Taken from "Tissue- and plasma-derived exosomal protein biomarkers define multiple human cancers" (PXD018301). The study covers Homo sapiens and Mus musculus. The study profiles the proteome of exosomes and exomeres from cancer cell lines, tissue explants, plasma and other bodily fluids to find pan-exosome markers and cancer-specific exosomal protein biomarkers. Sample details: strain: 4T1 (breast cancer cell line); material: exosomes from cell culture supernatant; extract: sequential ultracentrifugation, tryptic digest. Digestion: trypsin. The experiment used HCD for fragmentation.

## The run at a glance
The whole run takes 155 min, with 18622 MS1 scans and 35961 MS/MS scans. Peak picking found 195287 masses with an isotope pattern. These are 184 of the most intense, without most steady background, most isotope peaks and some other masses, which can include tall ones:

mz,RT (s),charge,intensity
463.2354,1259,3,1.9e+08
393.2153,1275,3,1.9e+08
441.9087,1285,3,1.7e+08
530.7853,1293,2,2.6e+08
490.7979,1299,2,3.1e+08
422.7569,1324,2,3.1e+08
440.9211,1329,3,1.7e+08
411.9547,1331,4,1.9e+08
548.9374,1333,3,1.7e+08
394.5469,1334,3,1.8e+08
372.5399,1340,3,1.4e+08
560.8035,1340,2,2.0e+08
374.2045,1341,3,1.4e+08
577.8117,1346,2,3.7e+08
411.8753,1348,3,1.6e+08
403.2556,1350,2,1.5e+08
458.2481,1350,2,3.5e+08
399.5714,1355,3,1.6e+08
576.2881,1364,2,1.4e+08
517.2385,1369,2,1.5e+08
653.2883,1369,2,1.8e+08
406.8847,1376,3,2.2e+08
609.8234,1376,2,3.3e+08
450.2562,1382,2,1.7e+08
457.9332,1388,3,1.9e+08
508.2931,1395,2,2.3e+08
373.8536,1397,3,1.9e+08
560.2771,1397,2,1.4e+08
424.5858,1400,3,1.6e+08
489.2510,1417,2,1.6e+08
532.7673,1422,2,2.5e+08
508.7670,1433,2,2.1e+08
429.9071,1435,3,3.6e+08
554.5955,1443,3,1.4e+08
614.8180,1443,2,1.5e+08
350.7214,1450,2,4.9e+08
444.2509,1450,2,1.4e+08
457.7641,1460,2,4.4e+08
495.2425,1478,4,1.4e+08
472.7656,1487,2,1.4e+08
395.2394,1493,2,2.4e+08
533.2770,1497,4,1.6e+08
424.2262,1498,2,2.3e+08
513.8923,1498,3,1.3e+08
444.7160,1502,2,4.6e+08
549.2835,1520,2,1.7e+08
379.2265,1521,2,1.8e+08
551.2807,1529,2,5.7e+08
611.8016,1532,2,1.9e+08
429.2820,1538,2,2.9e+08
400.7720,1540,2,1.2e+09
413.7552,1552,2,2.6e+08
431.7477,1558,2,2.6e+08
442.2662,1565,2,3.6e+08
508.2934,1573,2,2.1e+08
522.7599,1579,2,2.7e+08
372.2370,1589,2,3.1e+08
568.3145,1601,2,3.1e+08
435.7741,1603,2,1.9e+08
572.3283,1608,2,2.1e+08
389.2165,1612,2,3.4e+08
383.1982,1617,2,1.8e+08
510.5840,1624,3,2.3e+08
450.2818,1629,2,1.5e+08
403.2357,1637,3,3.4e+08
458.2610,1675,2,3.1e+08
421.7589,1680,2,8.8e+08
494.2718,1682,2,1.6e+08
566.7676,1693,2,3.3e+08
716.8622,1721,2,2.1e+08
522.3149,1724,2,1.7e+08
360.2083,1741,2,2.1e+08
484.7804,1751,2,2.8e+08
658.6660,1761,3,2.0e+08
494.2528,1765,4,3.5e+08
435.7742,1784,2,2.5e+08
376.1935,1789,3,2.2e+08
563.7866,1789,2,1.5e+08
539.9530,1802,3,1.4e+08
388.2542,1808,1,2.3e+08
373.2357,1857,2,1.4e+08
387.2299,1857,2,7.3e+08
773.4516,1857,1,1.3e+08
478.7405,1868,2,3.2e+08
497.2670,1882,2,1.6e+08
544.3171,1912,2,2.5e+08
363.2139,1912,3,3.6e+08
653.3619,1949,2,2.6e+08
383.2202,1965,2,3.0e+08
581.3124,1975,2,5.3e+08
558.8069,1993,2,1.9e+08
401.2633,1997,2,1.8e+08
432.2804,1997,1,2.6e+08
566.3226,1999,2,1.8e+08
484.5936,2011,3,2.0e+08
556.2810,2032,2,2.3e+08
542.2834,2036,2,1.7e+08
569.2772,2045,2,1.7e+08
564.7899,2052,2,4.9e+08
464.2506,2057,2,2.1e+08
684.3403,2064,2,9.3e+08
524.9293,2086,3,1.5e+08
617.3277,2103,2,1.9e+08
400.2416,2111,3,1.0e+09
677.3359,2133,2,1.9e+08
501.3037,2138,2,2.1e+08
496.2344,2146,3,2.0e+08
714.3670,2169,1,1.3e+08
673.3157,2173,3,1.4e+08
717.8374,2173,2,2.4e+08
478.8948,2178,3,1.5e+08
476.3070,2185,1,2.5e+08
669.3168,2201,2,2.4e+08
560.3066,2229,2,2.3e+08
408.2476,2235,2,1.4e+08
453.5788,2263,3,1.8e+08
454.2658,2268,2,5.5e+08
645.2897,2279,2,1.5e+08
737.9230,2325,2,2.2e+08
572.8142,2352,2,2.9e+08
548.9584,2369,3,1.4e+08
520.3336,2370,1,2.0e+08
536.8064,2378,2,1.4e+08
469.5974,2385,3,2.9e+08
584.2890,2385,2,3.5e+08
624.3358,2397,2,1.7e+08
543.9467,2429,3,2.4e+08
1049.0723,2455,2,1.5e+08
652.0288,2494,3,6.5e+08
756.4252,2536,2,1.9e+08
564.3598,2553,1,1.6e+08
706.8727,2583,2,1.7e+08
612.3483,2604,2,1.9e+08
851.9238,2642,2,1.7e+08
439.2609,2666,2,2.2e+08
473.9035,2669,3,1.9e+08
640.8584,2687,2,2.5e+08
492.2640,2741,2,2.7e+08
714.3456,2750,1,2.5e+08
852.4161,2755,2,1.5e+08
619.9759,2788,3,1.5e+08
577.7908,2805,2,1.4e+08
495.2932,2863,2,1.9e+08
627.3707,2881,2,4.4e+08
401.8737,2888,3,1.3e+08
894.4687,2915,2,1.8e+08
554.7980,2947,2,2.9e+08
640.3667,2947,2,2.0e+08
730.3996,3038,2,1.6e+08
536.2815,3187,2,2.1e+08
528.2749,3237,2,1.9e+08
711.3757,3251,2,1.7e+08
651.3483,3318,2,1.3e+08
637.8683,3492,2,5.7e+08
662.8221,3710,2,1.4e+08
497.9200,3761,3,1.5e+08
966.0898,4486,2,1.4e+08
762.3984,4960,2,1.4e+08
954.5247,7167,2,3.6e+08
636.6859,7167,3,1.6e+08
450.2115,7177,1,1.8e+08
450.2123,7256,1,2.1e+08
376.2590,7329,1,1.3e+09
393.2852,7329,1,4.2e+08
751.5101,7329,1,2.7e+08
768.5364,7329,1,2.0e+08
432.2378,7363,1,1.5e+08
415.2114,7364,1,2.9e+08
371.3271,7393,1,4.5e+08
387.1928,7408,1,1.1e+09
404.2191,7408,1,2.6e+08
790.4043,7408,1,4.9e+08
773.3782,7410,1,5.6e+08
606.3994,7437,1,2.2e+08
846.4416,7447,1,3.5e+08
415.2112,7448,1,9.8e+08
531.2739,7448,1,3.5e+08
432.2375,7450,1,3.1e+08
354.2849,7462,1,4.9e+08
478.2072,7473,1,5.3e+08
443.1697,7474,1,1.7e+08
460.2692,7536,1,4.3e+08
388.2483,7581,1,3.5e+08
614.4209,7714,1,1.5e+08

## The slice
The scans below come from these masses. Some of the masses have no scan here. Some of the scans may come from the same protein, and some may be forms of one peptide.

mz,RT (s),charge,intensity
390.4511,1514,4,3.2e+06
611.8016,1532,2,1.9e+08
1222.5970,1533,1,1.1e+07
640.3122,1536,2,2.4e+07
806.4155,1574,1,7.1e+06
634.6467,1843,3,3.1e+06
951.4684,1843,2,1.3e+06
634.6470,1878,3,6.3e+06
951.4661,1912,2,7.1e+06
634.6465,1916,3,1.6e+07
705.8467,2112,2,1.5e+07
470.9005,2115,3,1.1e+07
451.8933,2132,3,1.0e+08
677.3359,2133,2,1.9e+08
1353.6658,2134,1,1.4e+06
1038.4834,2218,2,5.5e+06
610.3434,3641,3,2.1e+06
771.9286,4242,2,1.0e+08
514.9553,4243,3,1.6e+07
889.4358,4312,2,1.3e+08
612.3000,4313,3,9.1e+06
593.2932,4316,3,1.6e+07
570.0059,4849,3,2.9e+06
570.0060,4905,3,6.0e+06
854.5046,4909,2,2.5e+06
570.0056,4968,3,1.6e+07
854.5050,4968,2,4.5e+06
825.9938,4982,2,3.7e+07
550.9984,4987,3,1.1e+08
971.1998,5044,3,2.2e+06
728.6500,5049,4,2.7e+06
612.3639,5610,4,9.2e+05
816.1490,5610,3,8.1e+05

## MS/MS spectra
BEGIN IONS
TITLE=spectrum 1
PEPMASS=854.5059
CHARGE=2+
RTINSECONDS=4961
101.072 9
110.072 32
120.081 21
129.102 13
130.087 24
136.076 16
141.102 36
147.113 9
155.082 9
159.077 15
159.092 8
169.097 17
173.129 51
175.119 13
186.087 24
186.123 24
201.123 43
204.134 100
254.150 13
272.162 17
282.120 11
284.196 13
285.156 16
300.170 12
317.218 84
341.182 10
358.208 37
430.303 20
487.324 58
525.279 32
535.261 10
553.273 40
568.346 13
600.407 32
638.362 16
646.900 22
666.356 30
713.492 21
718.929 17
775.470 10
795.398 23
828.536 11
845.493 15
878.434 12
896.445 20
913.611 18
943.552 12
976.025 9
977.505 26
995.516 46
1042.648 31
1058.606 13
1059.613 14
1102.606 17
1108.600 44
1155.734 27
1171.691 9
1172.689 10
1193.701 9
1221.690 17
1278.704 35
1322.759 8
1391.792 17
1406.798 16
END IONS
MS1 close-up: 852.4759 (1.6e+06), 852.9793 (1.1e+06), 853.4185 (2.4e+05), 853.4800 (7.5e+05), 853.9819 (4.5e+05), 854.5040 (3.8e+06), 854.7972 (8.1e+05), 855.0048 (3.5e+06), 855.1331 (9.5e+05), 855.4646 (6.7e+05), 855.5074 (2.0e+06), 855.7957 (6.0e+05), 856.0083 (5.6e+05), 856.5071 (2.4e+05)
Plausible peptides: no peptide assigned

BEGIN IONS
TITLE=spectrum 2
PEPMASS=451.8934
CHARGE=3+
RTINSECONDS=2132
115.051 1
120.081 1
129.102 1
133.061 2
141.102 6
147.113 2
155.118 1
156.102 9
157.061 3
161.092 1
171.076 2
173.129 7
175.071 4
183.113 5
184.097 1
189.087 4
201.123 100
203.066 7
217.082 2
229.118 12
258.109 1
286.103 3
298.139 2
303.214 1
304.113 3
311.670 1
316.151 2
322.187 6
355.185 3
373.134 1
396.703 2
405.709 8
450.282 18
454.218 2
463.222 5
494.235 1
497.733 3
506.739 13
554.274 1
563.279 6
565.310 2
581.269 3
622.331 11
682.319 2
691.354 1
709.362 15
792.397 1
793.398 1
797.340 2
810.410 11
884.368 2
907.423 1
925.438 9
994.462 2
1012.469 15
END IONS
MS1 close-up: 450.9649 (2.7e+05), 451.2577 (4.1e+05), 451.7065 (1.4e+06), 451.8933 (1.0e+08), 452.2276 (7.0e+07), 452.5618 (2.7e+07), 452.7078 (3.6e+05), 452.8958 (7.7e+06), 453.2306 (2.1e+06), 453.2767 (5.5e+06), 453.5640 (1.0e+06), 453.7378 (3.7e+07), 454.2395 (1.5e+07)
Plausible peptides: {"DIISDTSGDFRK": 0.99}
Source protein: Annexin A2 (Anxa2, P07356) (or a close relative)
Peak assignments: 120.081 is imm F; 129.102 is y1-H2O; 147.113 is y1; 161.092 is internal TS-CO; 171.076 is internal TS-H2O; 175.071 is internal SD-CO; 189.087 is internal TS; 201.123 is a2; 203.066 is internal SD; 217.082 is internal DT; 229.118 is b2; 286.103 is internal SDT-H2O; 298.139 is internal ISD-H2O; 303.214 is y2; 304.113 is internal SDT; 311.670 is y5^2; 316.151 is internal ISD; 355.185 is y6^2; 396.703 is y7-H2O^2; 405.709 is y7^2; 450.282 is y3; 454.218 is y8-H2O^2; 463.222 is y8^2; 497.733 is y9-H2O^2; 506.739 is y9^2; 554.274 is y10-H2O^2; 563.279 is y10^2; 565.310 is y4; 622.331 is y5; 691.354 is y6-H2O; 709.362 is y6; 792.397 is y7-H2O; 810.410 is y7; 907.423 is y8-H2O; 925.438 is y8; 994.462 is y9-H2O; 1012.469 is y9

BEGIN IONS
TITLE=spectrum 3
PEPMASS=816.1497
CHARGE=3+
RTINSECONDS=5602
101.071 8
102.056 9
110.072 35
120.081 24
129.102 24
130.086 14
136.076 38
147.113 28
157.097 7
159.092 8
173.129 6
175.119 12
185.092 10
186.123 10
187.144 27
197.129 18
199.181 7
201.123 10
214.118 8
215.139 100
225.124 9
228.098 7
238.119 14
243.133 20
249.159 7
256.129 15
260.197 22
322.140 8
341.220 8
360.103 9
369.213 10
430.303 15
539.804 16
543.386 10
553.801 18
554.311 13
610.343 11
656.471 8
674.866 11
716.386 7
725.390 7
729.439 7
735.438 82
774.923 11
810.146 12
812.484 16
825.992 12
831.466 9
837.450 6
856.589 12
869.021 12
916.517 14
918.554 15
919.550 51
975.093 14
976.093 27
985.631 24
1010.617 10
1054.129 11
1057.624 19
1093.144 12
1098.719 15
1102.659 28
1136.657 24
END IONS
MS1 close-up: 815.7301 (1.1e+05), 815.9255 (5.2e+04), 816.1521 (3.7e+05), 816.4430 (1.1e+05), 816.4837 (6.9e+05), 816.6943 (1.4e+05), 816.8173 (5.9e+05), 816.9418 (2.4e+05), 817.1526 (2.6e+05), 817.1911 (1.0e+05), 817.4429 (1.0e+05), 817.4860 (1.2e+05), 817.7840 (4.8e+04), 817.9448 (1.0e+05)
Plausible peptides: {"ELPSALK(+57.02)SALSGHLETVILGLLK": 0.75, "ELPSALKSALSGH(+57.02)LETVILGLLK": 0.15}
Too few site-determining ions to place the modification firmly.
Source protein: Annexin A2 (Anxa2, P07356)
Peak assignments (top candidate): 102.056 is a1; 110.072 is imm H; 129.102 is y1-H2O; 130.086 is y1-NH3; 147.113 is y1; 157.097 is internal PS-CO; 173.129 is internal LS-CO; 185.092 is internal PS; 187.144 is y3^2; 201.123 is internal LS; 215.139 is a2; 225.124 is b2-H2O; 238.119 is internal PSA-H2O; 243.133 is b2; 256.129 is internal PSA; 260.197 is y2; 369.213 is internal LPSA; 430.303 is y4; 543.386 is y5; 656.471 is y6; 674.866 is b13^2; 735.438 is y21^3; 810.146 is p-H2O^3; 825.992 is y16^2; 837.450 is b16-H2O^2; 856.589 is y8; 918.554 is y17^2; 975.093 is y18^2; 985.631 is y9; 1010.617 is y19^2; 1054.129 is y20^2; 1098.719 is y10; 1102.659 is y21^2

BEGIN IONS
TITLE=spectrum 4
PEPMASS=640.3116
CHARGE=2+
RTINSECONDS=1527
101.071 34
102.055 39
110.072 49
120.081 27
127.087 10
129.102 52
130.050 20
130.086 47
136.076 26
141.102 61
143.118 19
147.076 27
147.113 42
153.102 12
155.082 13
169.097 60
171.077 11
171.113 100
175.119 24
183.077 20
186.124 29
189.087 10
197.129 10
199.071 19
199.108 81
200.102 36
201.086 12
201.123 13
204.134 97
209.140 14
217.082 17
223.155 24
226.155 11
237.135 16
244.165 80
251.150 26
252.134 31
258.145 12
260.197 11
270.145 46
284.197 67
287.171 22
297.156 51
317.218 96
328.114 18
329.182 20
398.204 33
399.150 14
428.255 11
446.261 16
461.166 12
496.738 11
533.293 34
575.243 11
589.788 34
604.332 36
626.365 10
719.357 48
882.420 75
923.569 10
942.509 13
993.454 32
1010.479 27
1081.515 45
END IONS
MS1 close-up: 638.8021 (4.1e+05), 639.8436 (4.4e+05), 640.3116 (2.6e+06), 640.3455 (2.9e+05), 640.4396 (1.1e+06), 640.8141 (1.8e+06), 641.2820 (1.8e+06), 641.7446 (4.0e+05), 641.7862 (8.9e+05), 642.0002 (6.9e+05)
Plausible peptides: {"TPAQYDASE(+57.02)LK": 0.65}
Source protein: Annexin A2 (Anxa2, P07356) (or a close relative), if the peptide is right
Peak assignments: 101.071 is imm Q; 129.102 is y1-H2O; 130.086 is y1-NH3; 136.076 is imm Y; 147.113 is y1; 171.113 is a2; 199.108 is b2; 252.134 is b3-H2O; 260.197 is y2; 270.145 is b3; 297.156 is internal PAQ; 398.204 is b4; 428.255 is y3-H2O; 446.261 is y3; 496.738 is y8-H2O^2; 533.293 is y4; 575.243 is internal PAQYD; 589.788 is y10^2; 604.332 is y5; 719.357 is y6; 882.420 is y7; 993.454 is y8-NH3; 1010.479 is y8; 1081.515 is y9

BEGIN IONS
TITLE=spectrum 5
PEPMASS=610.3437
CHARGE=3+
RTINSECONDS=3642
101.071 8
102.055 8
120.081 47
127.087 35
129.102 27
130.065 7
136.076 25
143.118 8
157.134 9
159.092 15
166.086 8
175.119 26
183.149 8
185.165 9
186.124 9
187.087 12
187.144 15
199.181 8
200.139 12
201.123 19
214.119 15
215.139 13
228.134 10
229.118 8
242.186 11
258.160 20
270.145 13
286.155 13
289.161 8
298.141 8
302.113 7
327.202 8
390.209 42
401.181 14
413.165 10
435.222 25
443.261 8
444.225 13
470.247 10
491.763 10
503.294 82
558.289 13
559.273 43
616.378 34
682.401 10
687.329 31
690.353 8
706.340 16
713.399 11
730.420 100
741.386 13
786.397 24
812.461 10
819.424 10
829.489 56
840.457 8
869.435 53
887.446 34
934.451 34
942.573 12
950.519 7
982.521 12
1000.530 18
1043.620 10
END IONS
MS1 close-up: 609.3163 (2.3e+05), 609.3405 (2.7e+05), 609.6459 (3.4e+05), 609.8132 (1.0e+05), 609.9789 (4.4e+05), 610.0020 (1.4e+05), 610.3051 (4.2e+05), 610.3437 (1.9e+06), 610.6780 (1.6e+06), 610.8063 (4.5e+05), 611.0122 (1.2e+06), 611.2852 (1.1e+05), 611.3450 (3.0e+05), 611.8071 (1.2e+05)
Plausible peptides: {"TK(+57.02)GVDEVTIVNILTNR": 0.50, "(+57.02)-TKGVDEVTIVNILTNR": 0.20}
Too few site-determining ions to place the modification firmly.
Source protein: Annexin A2 (Anxa2, P07356), if the peptide is right
Peak assignments (top candidate): 102.055 is imm E; 175.119 is y1; 186.124 is internal VN-CO; 187.144 is internal TI-CO; 200.139 is internal NI-CO; 201.123 is internal VT; 214.119 is internal VN; 215.139 is internal TI; 228.134 is internal NI; 229.118 is internal EV; 270.145 is b2-NH3; 289.161 is y2; 327.202 is internal IVN; 390.209 is y3; 435.222 is b8-H2O^2; 443.261 is b4; 444.225 is b8^2; 491.763 is b9-H2O^2; 503.294 is y4; 558.289 is b5; 616.378 is y5; 687.329 is b6; 713.399 is y6-NH3; 730.420 is y6; 786.397 is b7; 812.461 is y7-NH3; 829.489 is y7; 869.435 is b8-H2O; 887.446 is b8; 942.573 is y8; 982.521 is b9-H2O; 1000.530 is b9; 1043.620 is y9

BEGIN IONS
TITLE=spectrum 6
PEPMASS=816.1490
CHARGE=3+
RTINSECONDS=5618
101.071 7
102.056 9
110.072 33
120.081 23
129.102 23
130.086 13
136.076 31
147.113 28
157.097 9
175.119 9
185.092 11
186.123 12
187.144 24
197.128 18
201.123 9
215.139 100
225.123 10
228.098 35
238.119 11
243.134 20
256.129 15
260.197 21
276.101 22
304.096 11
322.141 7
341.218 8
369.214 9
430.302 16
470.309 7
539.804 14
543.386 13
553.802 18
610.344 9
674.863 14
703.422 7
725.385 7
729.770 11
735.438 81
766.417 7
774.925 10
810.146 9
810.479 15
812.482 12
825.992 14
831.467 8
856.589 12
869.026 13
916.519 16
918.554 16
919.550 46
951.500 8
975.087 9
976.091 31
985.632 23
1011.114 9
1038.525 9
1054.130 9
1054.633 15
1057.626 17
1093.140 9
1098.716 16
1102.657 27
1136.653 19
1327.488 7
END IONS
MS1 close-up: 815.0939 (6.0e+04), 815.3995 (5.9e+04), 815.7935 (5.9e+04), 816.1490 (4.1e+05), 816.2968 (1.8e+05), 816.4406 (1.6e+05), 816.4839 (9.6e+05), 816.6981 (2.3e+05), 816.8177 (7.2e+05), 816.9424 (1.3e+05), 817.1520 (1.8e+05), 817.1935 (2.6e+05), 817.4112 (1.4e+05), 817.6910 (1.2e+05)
Plausible peptides: {"ELPSALK(+57.02)SALSGHLETVILGLLK": 0.75, "ELPSALKSALSGH(+57.02)LETVILGLLK": 0.15}
Too few site-determining ions to place the modification firmly.
Source protein: Annexin A2 (Anxa2, P07356)
Peak assignments (top candidate): 102.056 is a1; 110.072 is imm H; 129.102 is y1-H2O; 130.086 is y1-NH3; 147.113 is y1; 157.097 is internal PS-CO; 185.092 is internal PS; 187.144 is y3^2; 201.123 is internal LS; 215.139 is a2; 225.123 is b2-H2O; 238.119 is internal PSA-H2O; 243.134 is b2; 256.129 is internal PSA; 260.197 is y2; 369.214 is internal LPSA; 430.302 is y4; 543.386 is y5; 674.863 is b13^2; 735.438 is y21^3; 810.146 is p-H2O^3; 810.479 is p-NH3^3; 825.992 is y16^2; 856.589 is y8; 918.554 is y17^2; 975.087 is y18^2; 985.632 is y9; 1054.130 is y20^2; 1054.633 is y20^2+i; 1098.716 is y10; 1102.657 is y21^2

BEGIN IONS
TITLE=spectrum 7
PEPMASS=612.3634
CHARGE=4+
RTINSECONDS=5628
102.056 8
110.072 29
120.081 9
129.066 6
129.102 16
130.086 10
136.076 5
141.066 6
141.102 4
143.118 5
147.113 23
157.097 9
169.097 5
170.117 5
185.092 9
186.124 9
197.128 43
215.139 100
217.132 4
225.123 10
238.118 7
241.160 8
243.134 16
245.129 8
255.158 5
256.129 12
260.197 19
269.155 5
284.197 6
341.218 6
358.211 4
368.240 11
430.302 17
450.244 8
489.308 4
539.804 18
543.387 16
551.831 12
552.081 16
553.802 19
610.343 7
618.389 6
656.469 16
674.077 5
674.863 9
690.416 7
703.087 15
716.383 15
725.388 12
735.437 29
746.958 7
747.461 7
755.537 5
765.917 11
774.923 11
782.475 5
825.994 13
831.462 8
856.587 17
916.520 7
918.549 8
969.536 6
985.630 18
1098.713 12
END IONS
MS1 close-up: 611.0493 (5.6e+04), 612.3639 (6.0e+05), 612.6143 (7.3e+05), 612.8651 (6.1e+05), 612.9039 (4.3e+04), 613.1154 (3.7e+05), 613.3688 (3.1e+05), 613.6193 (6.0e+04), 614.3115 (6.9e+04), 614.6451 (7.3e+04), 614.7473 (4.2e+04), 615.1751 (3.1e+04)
Plausible peptides: {"ELPSALK(+57.02)SALSGHLETVILGLLK": 0.85}
Source protein: Annexin A2 (Anxa2, P07356)
Peak assignments: 102.056 is a1; 110.072 is imm H; 129.102 is y1-H2O; 130.086 is y1-NH3; 147.113 is y1; 157.097 is internal PS-CO; 185.092 is internal PS; 215.139 is a2; 225.123 is b2-H2O; 238.118 is internal PSA-H2O; 243.134 is b2; 256.129 is internal PSA; 260.197 is y2; 284.197 is internal ILG; 430.302 is y4; 450.244 is b13^3; 543.387 is y5; 551.831 is y21^4; 552.081 is y21^4+i; 618.389 is y11^2; 656.469 is y6; 674.077 is y19^3; 674.863 is b13^2; 690.416 is y13^2; 703.087 is y20^3; 735.437 is y21^3; 746.958 is y14^2; 747.461 is y14^2+i; 755.537 is y7; 782.475 is y15^2; 825.994 is y16^2; 856.587 is y8; 918.549 is y17^2; 985.630 is y9; 1098.713 is y10

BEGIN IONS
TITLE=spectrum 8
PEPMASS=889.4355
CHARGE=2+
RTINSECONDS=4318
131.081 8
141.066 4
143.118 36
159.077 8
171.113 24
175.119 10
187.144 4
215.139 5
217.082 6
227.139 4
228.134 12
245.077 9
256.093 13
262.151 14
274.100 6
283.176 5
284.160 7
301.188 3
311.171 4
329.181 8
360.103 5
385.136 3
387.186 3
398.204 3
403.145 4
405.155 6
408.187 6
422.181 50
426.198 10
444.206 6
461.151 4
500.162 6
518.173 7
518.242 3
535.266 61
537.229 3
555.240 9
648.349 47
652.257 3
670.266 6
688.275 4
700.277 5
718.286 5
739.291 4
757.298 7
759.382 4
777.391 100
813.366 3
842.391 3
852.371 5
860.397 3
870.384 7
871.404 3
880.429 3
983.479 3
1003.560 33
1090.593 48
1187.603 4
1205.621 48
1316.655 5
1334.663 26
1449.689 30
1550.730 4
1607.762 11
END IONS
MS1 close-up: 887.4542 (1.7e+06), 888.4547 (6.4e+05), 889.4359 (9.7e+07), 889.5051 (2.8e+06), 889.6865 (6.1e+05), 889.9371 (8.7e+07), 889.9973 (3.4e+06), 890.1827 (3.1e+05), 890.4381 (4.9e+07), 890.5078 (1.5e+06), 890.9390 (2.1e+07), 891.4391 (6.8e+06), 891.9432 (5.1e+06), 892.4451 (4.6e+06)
Plausible peptides: {"GLGTDEDSLIEIIC(+57.02)SR": 0.99}
Source protein: Annexin A2 (Anxa2, P07356) (or a close relative)
Peak assignments: 131.081 is internal GT-CO; 141.066 is internal GT-H2O; 143.118 is a2; 159.077 is internal GT; 171.113 is b2; 175.119 is y1; 217.082 is internal TD; 228.134 is b3; 245.077 is internal DE; 262.151 is y2; 301.188 is a4; 311.171 is b4-H2O; 329.181 is b4; 360.103 is internal DED; 387.186 is internal LGTD; 403.145 is internal GTDE; 405.155 is y3-NH3; 422.181 is y3; 426.198 is b5-H2O; 444.206 is b5; 461.151 is internal TDED; 518.242 is y4-NH3; 535.266 is y4; 555.240 is b6-H2O; 648.349 is y5; 670.266 is b7-H2O; 688.275 is b7; 757.298 is b8-H2O; 759.382 is y6-H2O; 777.391 is y6; 870.384 is b9-H2O; 880.429 is p-H2O^2; 1003.560 is y8; 1090.593 is y9; 1187.603 is y10-H2O; 1205.621 is y10; 1316.655 is y11-H2O; 1334.663 is y11; 1449.689 is y12; 1550.730 is y13; 1607.762 is y14

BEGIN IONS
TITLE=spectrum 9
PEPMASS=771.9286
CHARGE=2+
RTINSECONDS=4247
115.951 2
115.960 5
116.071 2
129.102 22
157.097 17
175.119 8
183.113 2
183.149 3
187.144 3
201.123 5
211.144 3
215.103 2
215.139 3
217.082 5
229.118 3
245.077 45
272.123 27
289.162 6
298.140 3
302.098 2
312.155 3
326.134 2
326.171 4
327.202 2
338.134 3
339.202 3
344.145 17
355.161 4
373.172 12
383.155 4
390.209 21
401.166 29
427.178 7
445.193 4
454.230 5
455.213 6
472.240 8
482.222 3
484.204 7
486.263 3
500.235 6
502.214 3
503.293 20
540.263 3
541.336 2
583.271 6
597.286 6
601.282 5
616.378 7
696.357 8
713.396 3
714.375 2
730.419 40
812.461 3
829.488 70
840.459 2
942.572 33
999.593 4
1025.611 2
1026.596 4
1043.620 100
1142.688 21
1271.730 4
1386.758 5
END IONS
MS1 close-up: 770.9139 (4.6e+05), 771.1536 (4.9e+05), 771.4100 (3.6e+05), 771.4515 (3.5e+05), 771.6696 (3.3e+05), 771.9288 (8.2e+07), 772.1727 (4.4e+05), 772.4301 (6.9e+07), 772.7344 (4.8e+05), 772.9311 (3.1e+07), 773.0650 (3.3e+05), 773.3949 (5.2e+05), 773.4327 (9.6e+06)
Plausible peptides: {"GVDEVTIVNILTNR": 0.99}
Source protein: Annexin A2 (Anxa2, P07356)
Peak assignments: 129.102 is a2; 157.097 is b2; 175.119 is y1; 183.113 is internal VT-H2O; 187.144 is internal TI-CO; 201.123 is internal VT; 215.103 is internal VD; 215.139 is internal TI; 217.082 is internal DE-CO; 229.118 is internal EV; 245.077 is internal DE; 272.123 is b3; 289.162 is y2; 326.134 is internal VDE-H2O; 327.202 is internal IVN; 344.145 is internal VDE; 373.172 is a4; 383.155 is b4-H2O; 390.209 is y3; 401.166 is b4; 445.193 is internal DEVT; 472.240 is a5; 482.222 is b5-H2O; 486.263 is y4-NH3; 500.235 is b5; 503.293 is y4; 583.271 is b6-H2O; 601.282 is b6; 616.378 is y5; 696.357 is b7-H2O; 713.396 is y6-NH3; 730.419 is y6; 812.461 is y7-NH3; 829.488 is y7; 942.572 is y8; 1025.611 is y9-H2O; 1026.596 is y9-NH3; 1043.620 is y9; 1142.688 is y10; 1271.730 is y11; 1386.758 is y12

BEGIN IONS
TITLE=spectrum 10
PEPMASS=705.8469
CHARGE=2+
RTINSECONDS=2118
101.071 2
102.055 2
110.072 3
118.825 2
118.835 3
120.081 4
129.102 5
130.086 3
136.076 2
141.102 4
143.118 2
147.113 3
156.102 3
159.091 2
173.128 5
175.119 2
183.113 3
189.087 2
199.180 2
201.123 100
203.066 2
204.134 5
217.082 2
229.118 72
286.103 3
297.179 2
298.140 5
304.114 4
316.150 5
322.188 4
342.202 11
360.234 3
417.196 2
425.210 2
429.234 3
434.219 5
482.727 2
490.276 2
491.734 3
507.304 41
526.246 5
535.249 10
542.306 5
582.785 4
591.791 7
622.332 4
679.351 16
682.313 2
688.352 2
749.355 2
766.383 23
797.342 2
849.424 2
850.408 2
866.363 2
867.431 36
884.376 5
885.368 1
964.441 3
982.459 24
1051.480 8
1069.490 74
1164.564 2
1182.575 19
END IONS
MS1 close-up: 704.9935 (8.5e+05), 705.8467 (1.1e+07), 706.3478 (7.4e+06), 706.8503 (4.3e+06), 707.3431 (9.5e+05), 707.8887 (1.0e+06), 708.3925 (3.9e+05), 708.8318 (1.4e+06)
Plausible peptides: unassigned

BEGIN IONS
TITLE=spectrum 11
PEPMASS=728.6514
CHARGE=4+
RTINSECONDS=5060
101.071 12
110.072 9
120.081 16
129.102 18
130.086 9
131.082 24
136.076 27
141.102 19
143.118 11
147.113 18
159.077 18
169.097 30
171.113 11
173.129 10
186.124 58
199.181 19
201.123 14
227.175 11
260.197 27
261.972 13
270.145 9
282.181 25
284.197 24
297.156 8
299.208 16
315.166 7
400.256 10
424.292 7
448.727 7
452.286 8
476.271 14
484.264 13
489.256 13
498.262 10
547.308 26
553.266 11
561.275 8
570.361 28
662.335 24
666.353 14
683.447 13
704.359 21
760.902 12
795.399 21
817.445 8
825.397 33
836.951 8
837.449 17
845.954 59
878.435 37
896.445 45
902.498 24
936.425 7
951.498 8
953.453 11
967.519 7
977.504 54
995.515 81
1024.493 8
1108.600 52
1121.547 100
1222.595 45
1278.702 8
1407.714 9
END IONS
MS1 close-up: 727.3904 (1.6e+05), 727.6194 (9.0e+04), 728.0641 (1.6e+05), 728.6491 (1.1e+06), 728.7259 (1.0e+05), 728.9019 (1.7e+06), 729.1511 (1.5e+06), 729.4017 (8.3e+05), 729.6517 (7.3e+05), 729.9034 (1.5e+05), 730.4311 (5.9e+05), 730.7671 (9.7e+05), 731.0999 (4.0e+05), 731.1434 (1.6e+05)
Plausible peptides: {"SALSGHLETVILGLLK(+57.02)TPAQYDASELK": 0.90}
Source protein: Annexin A2 (Anxa2, P07356) (or a close relative)
Peak assignments: 101.071 is imm Q; 110.072 is imm H; 129.102 is y1-H2O; 130.086 is y1-NH3; 131.082 is a2; 136.076 is imm Y; 141.102 is internal PA-CO; 143.118 is internal LG-CO; 147.113 is y1; 159.077 is b2; 169.097 is internal PA; 171.113 is internal LG; 173.129 is internal LS-CO; 199.181 is internal IL-CO; 201.123 is internal LS; 227.175 is internal IL; 260.197 is y2; 270.145 is internal TPA; 284.197 is internal ILG; 297.156 is internal PAQ; 299.208 is internal LK(+57.02); 400.256 is internal LK(+57.02)T; 448.727 is b9^2; 476.271 is y4; 489.256 is b10-H2O^2; 498.262 is b10^2; 547.308 is y5; 561.275 is y10^2; 662.335 is y6; 666.353 is b7; 704.359 is y12^2; 760.902 is y13^2; 795.399 is b8; 817.445 is y14^2; 825.397 is y7; 836.951 is y15-H2O^2; 845.954 is y15^2; 878.435 is b9-H2O; 896.445 is b9; 902.498 is y16^2; 936.425 is y8-NH3; 953.453 is y8; 967.519 is a10; 977.504 is b10-H2O; 995.515 is b10; 1024.493 is y9; 1108.600 is b11; 1121.547 is y10; 1222.595 is y11; 1278.702 is b13; 1407.714 is y12

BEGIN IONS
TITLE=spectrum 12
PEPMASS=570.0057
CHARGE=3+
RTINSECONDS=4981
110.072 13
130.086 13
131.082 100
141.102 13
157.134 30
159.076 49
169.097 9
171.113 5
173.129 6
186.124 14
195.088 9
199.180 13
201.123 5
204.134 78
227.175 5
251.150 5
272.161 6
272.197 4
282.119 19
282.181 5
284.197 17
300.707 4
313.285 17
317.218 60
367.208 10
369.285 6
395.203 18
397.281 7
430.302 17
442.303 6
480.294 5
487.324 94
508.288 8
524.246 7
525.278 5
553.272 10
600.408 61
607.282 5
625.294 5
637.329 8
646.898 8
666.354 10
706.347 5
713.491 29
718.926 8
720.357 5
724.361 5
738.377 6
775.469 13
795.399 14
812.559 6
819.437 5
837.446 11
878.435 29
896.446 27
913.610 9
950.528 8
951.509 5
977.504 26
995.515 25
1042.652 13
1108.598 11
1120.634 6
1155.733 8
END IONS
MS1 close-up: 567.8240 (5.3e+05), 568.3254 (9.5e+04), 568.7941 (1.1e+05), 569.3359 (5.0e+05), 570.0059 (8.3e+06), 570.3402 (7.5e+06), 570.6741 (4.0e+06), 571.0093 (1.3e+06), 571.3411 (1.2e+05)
Plausible peptides: unassigned

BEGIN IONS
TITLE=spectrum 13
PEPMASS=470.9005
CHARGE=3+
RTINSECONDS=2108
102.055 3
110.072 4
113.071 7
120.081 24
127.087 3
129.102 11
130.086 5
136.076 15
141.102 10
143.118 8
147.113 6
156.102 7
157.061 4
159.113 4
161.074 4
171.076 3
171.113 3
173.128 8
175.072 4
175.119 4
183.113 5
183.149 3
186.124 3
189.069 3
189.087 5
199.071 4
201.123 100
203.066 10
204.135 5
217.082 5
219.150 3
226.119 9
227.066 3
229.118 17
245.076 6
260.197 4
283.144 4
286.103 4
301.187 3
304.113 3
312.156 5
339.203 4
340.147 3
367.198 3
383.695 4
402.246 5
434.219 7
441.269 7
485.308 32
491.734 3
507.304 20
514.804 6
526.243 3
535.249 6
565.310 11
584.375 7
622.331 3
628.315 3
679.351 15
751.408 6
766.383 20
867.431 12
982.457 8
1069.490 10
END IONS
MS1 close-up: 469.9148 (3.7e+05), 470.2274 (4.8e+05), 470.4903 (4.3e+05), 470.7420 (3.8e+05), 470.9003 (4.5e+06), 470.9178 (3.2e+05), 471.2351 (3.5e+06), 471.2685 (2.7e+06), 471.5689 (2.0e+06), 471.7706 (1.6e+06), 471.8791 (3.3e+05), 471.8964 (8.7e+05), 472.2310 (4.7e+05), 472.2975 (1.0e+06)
Plausible peptides: {"DIISDTSGDFRK(+57.02)": 0.20, "DIISDTSGD(+57.02)FRK": 0.10}
Too few site-determining ions to place the modification firmly.
Source protein: Annexin A2 (Anxa2, P07356) (or a close relative), if the peptide is right
Peak assignments (top candidate): 120.081 is imm F; 171.076 is internal TS-H2O; 175.072 is internal SD-CO; 186.124 is y1-H2O; 189.087 is internal TS; 199.071 is internal DT-H2O; 201.123 is a2; 203.066 is internal SD; 204.135 is y1; 217.082 is internal DT; 229.118 is b2; 286.103 is internal SDT-H2O; 304.113 is internal SDT; 383.695 is y6^2; 434.219 is y7^2; 491.734 is y8^2; 507.304 is y3; 535.249 is y9^2; 622.331 is y4; 679.351 is y5; 766.383 is y6; 867.431 is y7; 982.457 is y8; 1069.490 is y9

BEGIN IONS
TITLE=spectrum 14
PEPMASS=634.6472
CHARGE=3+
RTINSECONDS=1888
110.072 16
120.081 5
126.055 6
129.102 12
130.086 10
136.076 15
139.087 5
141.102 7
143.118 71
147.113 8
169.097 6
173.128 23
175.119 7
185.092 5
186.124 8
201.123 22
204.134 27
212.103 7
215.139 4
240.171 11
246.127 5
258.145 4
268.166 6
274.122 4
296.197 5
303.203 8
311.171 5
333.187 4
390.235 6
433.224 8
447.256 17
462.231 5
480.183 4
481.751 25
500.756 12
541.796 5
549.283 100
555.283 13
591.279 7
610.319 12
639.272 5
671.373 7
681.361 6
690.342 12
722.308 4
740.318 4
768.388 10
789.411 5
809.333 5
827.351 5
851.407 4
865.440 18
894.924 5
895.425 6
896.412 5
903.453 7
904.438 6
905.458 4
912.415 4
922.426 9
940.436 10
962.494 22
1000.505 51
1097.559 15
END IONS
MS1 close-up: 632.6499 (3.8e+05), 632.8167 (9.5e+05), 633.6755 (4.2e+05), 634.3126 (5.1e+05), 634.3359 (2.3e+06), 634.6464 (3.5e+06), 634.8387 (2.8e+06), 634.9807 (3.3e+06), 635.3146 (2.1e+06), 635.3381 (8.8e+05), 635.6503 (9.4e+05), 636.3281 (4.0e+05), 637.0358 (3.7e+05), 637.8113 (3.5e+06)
Plausible peptides: unidentified

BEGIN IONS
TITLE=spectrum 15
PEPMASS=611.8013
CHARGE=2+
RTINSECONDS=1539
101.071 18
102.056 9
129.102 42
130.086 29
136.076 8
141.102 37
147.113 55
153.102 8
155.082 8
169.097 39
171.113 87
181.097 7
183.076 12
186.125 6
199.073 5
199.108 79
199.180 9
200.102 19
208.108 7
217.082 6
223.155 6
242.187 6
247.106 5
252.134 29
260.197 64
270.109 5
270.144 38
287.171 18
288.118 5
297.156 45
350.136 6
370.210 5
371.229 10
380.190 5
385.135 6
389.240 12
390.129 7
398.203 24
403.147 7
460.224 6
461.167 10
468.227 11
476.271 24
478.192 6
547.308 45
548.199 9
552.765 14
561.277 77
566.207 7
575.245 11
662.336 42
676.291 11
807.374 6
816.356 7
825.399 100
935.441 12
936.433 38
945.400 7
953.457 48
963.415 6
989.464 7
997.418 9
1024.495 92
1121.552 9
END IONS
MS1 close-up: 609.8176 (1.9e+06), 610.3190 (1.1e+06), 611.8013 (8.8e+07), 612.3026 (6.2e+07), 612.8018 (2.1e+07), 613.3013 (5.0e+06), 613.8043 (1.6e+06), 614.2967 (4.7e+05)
Against scan 11, the neutral mass is about 1688.99 Da lighter. Recurring here: that scan's y2, y4, y5, y6, y7, y8, y9 and y10.
Plausible peptides: {"TPAQYDASELK": 0.99}
Source protein: Annexin A2 (Anxa2, P07356) (or a close relative)
Peak assignments: 101.071 is imm Q; 102.056 is imm E; 129.102 is y1-H2O; 130.086 is y1-NH3; 136.076 is imm Y; 141.102 is internal PA-CO; 147.113 is y1; 169.097 is internal PA; 171.113 is a2; 181.097 is b2-H2O; 199.073 is internal SE-H2O; 199.108 is b2; 200.102 is internal AQ; 217.082 is internal SE; 242.187 is y2-H2O; 252.134 is b3-H2O; 260.197 is y2; 270.109 is internal ASE-H2O; 270.144 is b3; 288.118 is internal ASE; 297.156 is internal PAQ; 350.136 is internal YDA; 370.210 is a4; 371.229 is y3-H2O; 380.190 is b4-H2O; 389.240 is y3; 398.203 is b4; 403.147 is internal DASE; 468.227 is y8-H2O^2; 476.271 is y4; 478.192 is internal AQYD; 547.308 is y5; 552.765 is y10-NH3^2; 575.245 is internal PAQYD; 662.336 is y6; 676.291 is b6; 816.356 is b8-H2O; 825.399 is y7; 935.441 is y8-H2O; 936.433 is y8-NH3; 945.400 is b9-H2O; 953.457 is y8; 1024.495 is y9; 1121.552 is y10

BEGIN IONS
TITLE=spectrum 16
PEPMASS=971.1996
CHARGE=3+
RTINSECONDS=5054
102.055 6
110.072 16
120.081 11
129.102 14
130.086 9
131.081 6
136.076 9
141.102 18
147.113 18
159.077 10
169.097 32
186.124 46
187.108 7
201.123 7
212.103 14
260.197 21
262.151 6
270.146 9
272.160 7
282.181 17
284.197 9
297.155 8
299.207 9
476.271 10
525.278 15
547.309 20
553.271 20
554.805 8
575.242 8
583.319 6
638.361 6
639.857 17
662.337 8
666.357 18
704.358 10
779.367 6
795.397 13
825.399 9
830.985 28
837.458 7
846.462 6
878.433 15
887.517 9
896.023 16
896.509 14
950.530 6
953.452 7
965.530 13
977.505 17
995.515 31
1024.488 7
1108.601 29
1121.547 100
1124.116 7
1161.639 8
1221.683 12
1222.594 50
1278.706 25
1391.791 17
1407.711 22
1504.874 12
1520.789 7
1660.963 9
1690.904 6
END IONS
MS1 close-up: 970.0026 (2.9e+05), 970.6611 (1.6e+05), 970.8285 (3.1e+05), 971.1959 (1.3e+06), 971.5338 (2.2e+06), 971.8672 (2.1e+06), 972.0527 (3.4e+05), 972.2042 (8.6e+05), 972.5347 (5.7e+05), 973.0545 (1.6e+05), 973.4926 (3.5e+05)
The same neutral mass as scan 11, in a different charge state and at about the same time. Shared peaks include that scan's y6, y7, y8, y9, y10, y11, y12 and y12^2.
Plausible peptides: {"SALSGHLETVILGLLK(+57.02)TPAQYDASELK": 0.90}
Source protein: Annexin A2 (Anxa2, P07356) (or a close relative)
Peak assignments: 102.055 is imm E; 110.072 is imm H; 129.102 is y1-H2O; 130.086 is y1-NH3; 131.081 is a2; 136.076 is imm Y; 141.102 is internal PA-CO; 147.113 is y1; 159.077 is b2; 169.097 is internal PA; 201.123 is internal LS; 260.197 is y2; 270.146 is internal TPA; 272.160 is b3; 284.197 is internal ILG; 297.155 is internal PAQ; 299.207 is internal LK(+57.02); 476.271 is y4; 525.278 is a6; 547.309 is y5; 553.271 is b6; 554.805 is b11^2; 575.242 is internal PAQYD; 638.361 is a7; 639.857 is b13^2; 662.337 is y6; 666.357 is b7; 704.358 is y12^2; 795.397 is b8; 825.399 is y7; 878.433 is b9-H2O; 887.517 is b17-NH3^2; 896.023 is b17^2; 950.530 is y17-NH3^2; 953.452 is y8; 965.530 is p-NH3^3; 977.505 is b10-H2O; 995.515 is b10; 1024.488 is y9; 1108.601 is b11; 1121.547 is y10; 1221.683 is b12; 1222.594 is y11; 1278.706 is b13; 1391.791 is b14; 1407.711 is y12; 1504.874 is b15; 1520.789 is y13; 1690.904 is y15

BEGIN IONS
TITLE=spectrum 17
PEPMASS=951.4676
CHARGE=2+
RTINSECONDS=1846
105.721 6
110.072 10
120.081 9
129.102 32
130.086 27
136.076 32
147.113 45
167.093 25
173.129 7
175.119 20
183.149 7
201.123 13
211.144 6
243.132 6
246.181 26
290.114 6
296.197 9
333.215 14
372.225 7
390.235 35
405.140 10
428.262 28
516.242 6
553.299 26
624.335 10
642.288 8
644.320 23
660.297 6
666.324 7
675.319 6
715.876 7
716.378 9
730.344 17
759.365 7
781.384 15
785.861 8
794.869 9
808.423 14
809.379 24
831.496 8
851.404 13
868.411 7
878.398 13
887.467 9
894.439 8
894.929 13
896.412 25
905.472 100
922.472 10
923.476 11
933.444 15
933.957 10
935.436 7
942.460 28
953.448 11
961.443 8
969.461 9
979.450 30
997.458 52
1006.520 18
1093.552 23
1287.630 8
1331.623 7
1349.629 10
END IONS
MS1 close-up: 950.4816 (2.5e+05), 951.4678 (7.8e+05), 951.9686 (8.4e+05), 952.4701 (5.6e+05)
Plausible peptides: {"LSLEGDH(+57.02)STPPSAYGSVK": 0.90}
Source protein: Annexin A2 (Anxa2, P07356) (or a close relative)
Peak assignments: 110.072 is imm H; 129.102 is y1-H2O; 130.086 is y1-NH3; 136.076 is imm Y; 147.113 is y1; 173.129 is a2; 201.123 is b2; 243.132 is internal LE; 246.181 is y2; 296.197 is b3-H2O; 333.215 is y3; 372.225 is y4-H2O; 390.235 is y4; 516.242 is internal PPSAY; 553.299 is y5; 624.335 is y6; 644.320 is y12^2; 675.319 is b13^2; 730.344 is y14^2; 781.384 is a7; 785.861 is y15-H2O^2; 794.869 is y15^2; 808.423 is y8; 809.379 is b7; 851.404 is y16^2; 868.411 is a8; 887.467 is y9-H2O; 894.929 is y17^2; 896.412 is b8; 905.472 is y9; 942.460 is p-H2O^2; 969.461 is a9; 979.450 is b9-H2O; 997.458 is b9; 1006.520 is y10; 1093.552 is y11; 1287.630 is y12; 1331.623 is b13-H2O; 1349.629 is b13

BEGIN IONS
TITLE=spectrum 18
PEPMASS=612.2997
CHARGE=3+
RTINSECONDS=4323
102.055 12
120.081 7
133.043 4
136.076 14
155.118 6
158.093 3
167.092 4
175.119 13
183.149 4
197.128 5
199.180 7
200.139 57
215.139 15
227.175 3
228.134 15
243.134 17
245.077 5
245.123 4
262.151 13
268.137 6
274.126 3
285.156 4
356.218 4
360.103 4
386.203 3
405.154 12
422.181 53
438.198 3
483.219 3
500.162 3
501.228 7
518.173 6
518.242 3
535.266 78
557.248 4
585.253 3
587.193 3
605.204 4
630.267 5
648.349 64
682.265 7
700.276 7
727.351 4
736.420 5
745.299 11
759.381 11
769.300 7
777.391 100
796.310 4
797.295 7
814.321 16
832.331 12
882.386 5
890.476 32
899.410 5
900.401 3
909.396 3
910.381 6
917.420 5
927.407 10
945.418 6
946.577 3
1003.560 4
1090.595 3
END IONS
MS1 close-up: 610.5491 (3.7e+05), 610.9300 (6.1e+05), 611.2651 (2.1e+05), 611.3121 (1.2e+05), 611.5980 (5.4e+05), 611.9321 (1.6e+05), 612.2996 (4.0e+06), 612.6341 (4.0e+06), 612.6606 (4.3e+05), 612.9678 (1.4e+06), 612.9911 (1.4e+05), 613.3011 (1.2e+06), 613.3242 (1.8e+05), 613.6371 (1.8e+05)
Against scan 8, the neutral mass is about 57.02 Da heavier. Shared peaks include scan 8's y1, y2, y3, y4, y5, y6, y8 and y9. Shifted by that mass: that scan's b2 to 228.134, b3 to 285.156, b4 to 386.203, b5 to 501.228, b7 to 745.299.
Plausible peptides: {"(+57.02)-GLGTDEDSLIEIIC(+57.02)SR": 0.70}
Source protein: Annexin A2 (Anxa2, P07356) (or a close relative), if the peptide is right
Peak assignments: 102.055 is imm E; 133.043 is imm C(cam); 158.093 is y1-NH3; 175.119 is y1; 199.180 is internal LI-CO; 200.139 is a2; 215.139 is internal IE-CO; 227.175 is internal LI; 228.134 is b2; 243.134 is internal IE; 245.077 is internal DE; 245.123 is y2-NH3; 262.151 is y2; 268.137 is y4^2; 285.156 is b3; 356.218 is internal LIE; 360.103 is internal DED; 386.203 is b4; 405.154 is y3-NH3; 422.181 is y3; 483.219 is b5-H2O; 501.228 is b5; 518.242 is y4-NH3; 535.266 is y4; 630.267 is b6; 648.349 is y5; 745.299 is b7; 759.381 is y6-H2O; 777.391 is y6; 814.321 is b8-H2O; 832.331 is b8; 890.476 is y7; 917.420 is a9; 927.407 is b9-H2O; 945.418 is b9; 1003.560 is y8; 1090.595 is y9

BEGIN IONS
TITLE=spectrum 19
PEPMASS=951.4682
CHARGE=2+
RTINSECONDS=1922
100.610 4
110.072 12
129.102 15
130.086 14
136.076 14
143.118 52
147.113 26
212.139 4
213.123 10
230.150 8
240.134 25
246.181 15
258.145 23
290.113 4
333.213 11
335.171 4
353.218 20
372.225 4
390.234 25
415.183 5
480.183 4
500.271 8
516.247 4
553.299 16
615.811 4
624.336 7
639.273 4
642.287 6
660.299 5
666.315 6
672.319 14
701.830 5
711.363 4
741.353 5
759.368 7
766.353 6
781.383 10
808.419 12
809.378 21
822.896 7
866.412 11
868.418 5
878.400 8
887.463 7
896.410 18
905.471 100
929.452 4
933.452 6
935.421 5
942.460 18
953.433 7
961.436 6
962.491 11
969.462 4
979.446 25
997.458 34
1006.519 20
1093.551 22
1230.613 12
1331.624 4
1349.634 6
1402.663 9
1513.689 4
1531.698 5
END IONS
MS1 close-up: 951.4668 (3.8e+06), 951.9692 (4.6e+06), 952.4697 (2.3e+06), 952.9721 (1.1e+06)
The same precursor as scan 17. A modification may sit on another residue here, which would move the fragments between the two sites. Shared peaks include scan 17's y3, y4, y5, y6, y8, y9, y10 and y11.
Plausible peptides: {"(+57.02)-LSLEGDHSTPPSAYGSVK": 0.85}
Source protein: Annexin A2 (Anxa2, P07356) (or a close relative)
Peak assignments: 110.072 is imm H; 129.102 is y1-H2O; 130.086 is y1-NH3; 136.076 is imm Y; 143.118 is a1; 147.113 is y1; 230.150 is a2; 240.134 is b2-H2O; 246.181 is y2; 258.145 is b2; 333.213 is y3; 353.218 is b3-H2O; 372.225 is y4-H2O; 390.234 is y4; 415.183 is internal LEGD; 500.271 is b4; 516.247 is internal PPSAY; 553.299 is y5; 615.811 is y12^2; 624.336 is y6; 666.315 is b13-H2O^2; 672.319 is b6; 701.830 is y14^2; 711.363 is y7; 766.353 is y15^2; 781.383 is a7; 808.419 is y8; 809.378 is b7; 822.896 is y16^2; 866.412 is y17^2; 868.418 is a8; 887.463 is y9-H2O; 896.410 is b8; 905.471 is y9; 942.460 is p-H2O^2; 969.462 is a9; 979.446 is b9-H2O; 997.458 is b9; 1006.519 is y10; 1093.551 is y11; 1230.613 is y12; 1331.624 is b13-H2O; 1349.634 is b13; 1402.663 is y14; 1513.689 is y15-H2O; 1531.698 is y15

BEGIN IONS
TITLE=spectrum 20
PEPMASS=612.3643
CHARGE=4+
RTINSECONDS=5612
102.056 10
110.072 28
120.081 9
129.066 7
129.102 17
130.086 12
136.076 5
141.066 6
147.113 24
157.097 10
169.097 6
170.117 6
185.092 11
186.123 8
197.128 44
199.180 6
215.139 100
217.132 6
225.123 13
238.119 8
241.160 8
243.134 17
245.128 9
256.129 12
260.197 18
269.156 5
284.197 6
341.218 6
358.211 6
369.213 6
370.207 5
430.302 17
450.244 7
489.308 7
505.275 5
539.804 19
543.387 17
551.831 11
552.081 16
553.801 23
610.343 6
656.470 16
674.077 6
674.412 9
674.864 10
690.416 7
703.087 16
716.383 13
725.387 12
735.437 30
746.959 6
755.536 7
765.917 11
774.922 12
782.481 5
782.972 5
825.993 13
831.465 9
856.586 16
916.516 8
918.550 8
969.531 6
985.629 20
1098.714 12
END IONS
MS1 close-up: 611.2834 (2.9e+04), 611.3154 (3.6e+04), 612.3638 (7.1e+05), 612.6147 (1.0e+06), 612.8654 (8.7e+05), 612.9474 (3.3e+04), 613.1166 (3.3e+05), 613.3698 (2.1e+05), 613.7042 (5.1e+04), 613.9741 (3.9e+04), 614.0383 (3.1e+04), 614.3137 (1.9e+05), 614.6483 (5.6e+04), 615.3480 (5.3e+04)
The same precursor as scan 7 and at about the same time. The peaks in common include scan 7's y14^2, y15^2, y16^2, y17^2, y19^3, y20^3, y21^3 and y21^4.
Plausible peptides: {"ELPSALK(+57.02)SALSGHLETVILGLLK": 0.90}
Source protein: Annexin A2 (Anxa2, P07356)
Peak assignments: 102.056 is a1; 110.072 is imm H; 129.102 is y1-H2O; 130.086 is y1-NH3; 147.113 is y1; 157.097 is internal PS-CO; 185.092 is internal PS; 215.139 is a2; 225.123 is b2-H2O; 238.119 is internal PSA-H2O; 243.134 is b2; 256.129 is internal PSA; 260.197 is y2; 284.197 is internal ILG; 369.213 is internal LPSA; 430.302 is y4; 450.244 is b13^3; 543.387 is y5; 551.831 is y21^4; 552.081 is y21^4+i; 656.470 is y6; 674.077 is y19^3; 674.412 is y19^3+i; 674.864 is b13^2; 690.416 is y13^2; 703.087 is y20^3; 735.437 is y21^3; 746.959 is y14^2; 755.536 is y7; 782.481 is y15^2; 825.993 is y16^2; 856.586 is y8; 918.550 is y17^2; 985.629 is y9; 1098.714 is y10

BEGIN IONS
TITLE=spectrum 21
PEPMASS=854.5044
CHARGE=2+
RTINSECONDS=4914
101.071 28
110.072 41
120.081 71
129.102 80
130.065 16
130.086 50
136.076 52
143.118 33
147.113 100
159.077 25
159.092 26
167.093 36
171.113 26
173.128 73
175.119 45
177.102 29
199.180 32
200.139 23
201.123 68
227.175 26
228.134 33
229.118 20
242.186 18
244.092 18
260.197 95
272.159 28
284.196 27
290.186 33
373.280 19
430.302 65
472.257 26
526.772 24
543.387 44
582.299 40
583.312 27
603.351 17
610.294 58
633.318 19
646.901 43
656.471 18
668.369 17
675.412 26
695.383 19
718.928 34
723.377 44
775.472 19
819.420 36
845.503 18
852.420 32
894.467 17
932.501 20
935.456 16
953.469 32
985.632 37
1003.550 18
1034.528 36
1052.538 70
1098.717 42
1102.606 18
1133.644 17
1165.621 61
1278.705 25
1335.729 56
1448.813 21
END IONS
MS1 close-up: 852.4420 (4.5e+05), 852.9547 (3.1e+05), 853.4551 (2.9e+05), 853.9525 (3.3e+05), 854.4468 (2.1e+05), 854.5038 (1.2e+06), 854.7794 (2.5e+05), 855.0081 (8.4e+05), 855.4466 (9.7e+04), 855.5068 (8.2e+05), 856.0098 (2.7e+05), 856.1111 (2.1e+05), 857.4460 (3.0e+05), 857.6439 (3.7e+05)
Against scan 7, this peptide measures about 738.43 Da lighter. Shared peaks include that scan's y1, y2, y4, y5, y6, y9 and y10.
Plausible peptides: {"SALSGH(+57.02)LETVILGLLK": 0.90}
Source protein: Annexin A2 (Anxa2, P07356) (or a close relative)
Peak assignments: 110.072 is imm H; 129.102 is y1-H2O; 130.086 is y1-NH3; 143.118 is internal LG-CO; 147.113 is y1; 159.077 is b2; 171.113 is internal LG; 173.128 is internal LS-CO; 199.180 is internal IL-CO; 201.123 is internal LS; 227.175 is internal IL; 242.186 is y2-H2O; 260.197 is y2; 272.159 is b3; 284.196 is internal ILG; 373.280 is y3; 430.302 is y4; 526.772 is b10^2; 543.387 is y5; 582.299 is a6; 583.312 is b11^2; 610.294 is b6; 646.901 is y11^2; 656.471 is y6; 668.369 is b13^2; 675.412 is y12^2; 695.383 is a7; 718.928 is y13^2; 723.377 is b7; 775.472 is y14^2; 845.503 is p-H2O^2; 852.420 is b8; 935.456 is b9-H2O; 953.469 is b9; 985.632 is y9; 1034.528 is b10-H2O; 1052.538 is b10; 1098.717 is y10; 1165.621 is b11; 1278.705 is b12; 1335.729 is b13; 1448.813 is b14

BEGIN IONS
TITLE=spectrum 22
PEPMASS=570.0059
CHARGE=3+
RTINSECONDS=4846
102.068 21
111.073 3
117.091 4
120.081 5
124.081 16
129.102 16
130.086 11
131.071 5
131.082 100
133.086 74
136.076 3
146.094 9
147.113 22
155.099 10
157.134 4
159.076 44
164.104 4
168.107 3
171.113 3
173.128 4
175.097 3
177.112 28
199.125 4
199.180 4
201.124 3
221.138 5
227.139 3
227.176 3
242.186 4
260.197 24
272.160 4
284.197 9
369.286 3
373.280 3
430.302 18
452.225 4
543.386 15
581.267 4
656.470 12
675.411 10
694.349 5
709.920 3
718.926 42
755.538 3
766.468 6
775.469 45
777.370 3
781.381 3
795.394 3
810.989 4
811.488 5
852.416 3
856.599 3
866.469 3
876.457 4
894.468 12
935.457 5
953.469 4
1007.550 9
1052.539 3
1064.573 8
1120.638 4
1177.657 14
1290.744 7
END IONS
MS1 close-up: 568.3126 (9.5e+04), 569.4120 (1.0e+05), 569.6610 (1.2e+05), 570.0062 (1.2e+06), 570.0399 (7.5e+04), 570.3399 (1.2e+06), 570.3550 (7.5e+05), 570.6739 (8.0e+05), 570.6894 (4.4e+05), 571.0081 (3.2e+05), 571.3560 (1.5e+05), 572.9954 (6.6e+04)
Same neutral mass as scan 21, at another charge. Shared peaks include scan 21's y2, y3, y4, y5, y6, y12^2, y13^2 and y14^2.
Plausible peptides: {"SALSGH(+57.02)LETVILGLLK": 0.50, "SALSGHLE(+57.02)TVILGLLK": 0.20}
Too few site-determining ions to place the modification firmly.
Source protein: Annexin A2 (Anxa2, P07356) (or a close relative), if the peptide is right
Peak assignments (top candidate): 129.102 is y1-H2O; 130.086 is y1-NH3; 131.082 is a2; 147.113 is y1; 159.076 is b2; 171.113 is internal LG; 173.128 is internal LS-CO; 199.180 is internal IL-CO; 201.124 is internal LS; 227.176 is internal IL; 242.186 is y2-H2O; 260.197 is y2; 272.160 is b3; 284.197 is internal ILG; 373.280 is y3; 430.302 is y4; 452.225 is internal LSGH(+57.02); 543.386 is y5; 656.470 is y6; 675.411 is y12^2; 709.920 is y13-H2O^2; 718.926 is y13^2; 755.538 is y7; 766.468 is y14-H2O^2; 775.469 is y14^2; 810.989 is y15^2; 811.488 is y15^2+i; 852.416 is b8; 935.457 is b9-H2O; 953.469 is b9; 1052.539 is b10

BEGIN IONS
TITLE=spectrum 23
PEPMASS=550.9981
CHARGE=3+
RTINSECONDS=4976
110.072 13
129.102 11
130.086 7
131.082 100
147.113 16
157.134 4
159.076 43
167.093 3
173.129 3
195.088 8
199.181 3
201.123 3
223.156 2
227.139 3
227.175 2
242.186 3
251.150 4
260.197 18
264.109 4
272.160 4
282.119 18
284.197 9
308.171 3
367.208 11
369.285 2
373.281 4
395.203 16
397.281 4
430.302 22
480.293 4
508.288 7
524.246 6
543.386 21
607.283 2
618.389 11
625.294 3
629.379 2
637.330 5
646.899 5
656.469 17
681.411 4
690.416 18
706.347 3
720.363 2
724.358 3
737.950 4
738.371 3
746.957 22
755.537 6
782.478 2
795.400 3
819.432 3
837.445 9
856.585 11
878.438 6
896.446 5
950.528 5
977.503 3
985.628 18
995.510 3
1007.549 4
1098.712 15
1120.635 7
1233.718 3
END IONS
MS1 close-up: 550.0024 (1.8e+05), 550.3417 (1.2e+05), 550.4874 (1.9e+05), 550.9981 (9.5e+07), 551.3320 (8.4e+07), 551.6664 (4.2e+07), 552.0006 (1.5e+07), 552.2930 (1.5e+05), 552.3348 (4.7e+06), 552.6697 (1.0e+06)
Against scan 21, this peptide measures about 57.02 Da lighter. The peaks in common include scan 21's y1, y2, y3, y4, y5, y6, y9 and y10. Shifted by that mass, divided by the ion's charge: that scan's b8 to 795.400, b9 to 896.446, b10 to 995.510, y11^2 to 618.389, y12^2 to 646.899.
Plausible peptides: {"SALSGHLETVILGLLK": 0.99}
Source protein: Annexin A2 (Anxa2, P07356) (or a close relative)
Peak assignments: 110.072 is imm H; 129.102 is y1-H2O; 130.086 is y1-NH3; 131.082 is a2; 147.113 is y1; 159.076 is b2; 167.093 is internal GH-CO; 173.129 is internal LS-CO; 195.088 is internal GH; 199.181 is internal IL-CO; 201.123 is internal LS; 223.156 is internal HL-CO; 227.175 is internal IL; 242.186 is y2-H2O; 251.150 is internal HL; 260.197 is y2; 264.109 is internal SGH-H2O; 272.160 is b3; 282.119 is internal SGH; 284.197 is internal ILG; 308.171 is internal GHL; 373.281 is y3; 395.203 is internal LSGH; 397.281 is internal ILGL; 430.302 is y4; 543.386 is y5; 618.389 is y11^2; 646.899 is y12^2; 656.469 is y6; 681.411 is y13-H2O^2; 690.416 is y13^2; 737.950 is y14-H2O^2; 746.957 is y14^2; 755.537 is y7; 782.478 is y15^2; 795.400 is b8; 856.585 is y8; 878.438 is b9-H2O; 896.446 is b9; 977.503 is b10-H2O; 985.628 is y9; 995.510 is b10; 1098.712 is y10

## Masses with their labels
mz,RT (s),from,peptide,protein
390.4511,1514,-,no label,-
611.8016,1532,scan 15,TPAQYDASELK,Anxa2 (or a close relative)
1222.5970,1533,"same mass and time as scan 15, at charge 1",TPAQYDASELK,Anxa2 (or a close relative)
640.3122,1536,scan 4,TPAQYDASE(+57.02)LK (uncertain),"Anxa2 (or a close relative), if the peptide is right"
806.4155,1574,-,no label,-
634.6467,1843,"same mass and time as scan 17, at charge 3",LSLEGDH(+57.02)STPPSAYGSVK,Anxa2 (or a close relative)
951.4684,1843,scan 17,LSLEGDH(+57.02)STPPSAYGSVK,Anxa2 (or a close relative)
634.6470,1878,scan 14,no label,-
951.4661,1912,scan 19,(+57.02)-LSLEGDHSTPPSAYGSVK,Anxa2 (or a close relative)
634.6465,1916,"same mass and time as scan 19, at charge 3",(+57.02)-LSLEGDHSTPPSAYGSVK,Anxa2 (or a close relative)
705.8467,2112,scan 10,no label,-
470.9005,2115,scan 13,DIISDTSGDFRK(+57.02) (only a guess),"Anxa2 (or a close relative), if the peptide is right"
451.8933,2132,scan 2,DIISDTSGDFRK,Anxa2 (or a close relative)
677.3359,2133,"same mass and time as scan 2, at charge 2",DIISDTSGDFRK,Anxa2 (or a close relative)
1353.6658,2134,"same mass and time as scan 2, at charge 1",DIISDTSGDFRK,Anxa2 (or a close relative)
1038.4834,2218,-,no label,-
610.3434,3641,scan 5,TK(+57.02)GVDEVTIVNILTNR (uncertain),"Anxa2, if the peptide is right"
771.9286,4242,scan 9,GVDEVTIVNILTNR,Anxa2
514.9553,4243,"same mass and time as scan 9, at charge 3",GVDEVTIVNILTNR,Anxa2
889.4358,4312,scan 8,GLGTDEDSLIEIIC(+57.02)SR,Anxa2 (or a close relative)
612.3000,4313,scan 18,(+57.02)-GLGTDEDSLIEIIC(+57.02)SR (uncertain),"Anxa2 (or a close relative), if the peptide is right"
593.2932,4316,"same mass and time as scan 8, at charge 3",GLGTDEDSLIEIIC(+57.02)SR,Anxa2 (or a close relative)
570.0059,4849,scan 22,SALSGH(+57.02)LETVILGLLK (uncertain),"Anxa2 (or a close relative), if the peptide is right"
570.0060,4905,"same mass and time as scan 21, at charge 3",SALSGH(+57.02)LETVILGLLK,Anxa2 (or a close relative)
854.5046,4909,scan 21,SALSGH(+57.02)LETVILGLLK,Anxa2 (or a close relative)
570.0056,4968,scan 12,no label,-
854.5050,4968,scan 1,no label,-
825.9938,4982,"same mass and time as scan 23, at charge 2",SALSGHLETVILGLLK,Anxa2 (or a close relative)
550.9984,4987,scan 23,SALSGHLETVILGLLK,Anxa2 (or a close relative)
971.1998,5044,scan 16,SALSGHLETVILGLLK(+57.02)TPAQYDASELK,Anxa2 (or a close relative)
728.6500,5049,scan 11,SALSGHLETVILGLLK(+57.02)TPAQYDASELK,Anxa2 (or a close relative)
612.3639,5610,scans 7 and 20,ELPSALK(+57.02)SALSGHLETVILGLLK,Anxa2
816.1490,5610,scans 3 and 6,ELPSALK(+57.02)SALSGHLETVILGLLK (site uncertain),Anxa2

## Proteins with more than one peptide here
- Scans 2, 3, 6, 7, 8, 9, 11, 15, 16, 17, 19, 20, 21 and 23: 8 peptides of Annexin A2 (Anxa2, P07356). These scans cover residues 11-28, 50-63, 82-115, 120-135 and 158-169 of its 339 residues. 6 of the peptides could also come from a close relative. Scans 4, 5, 13, 18 and 22 may belong here too.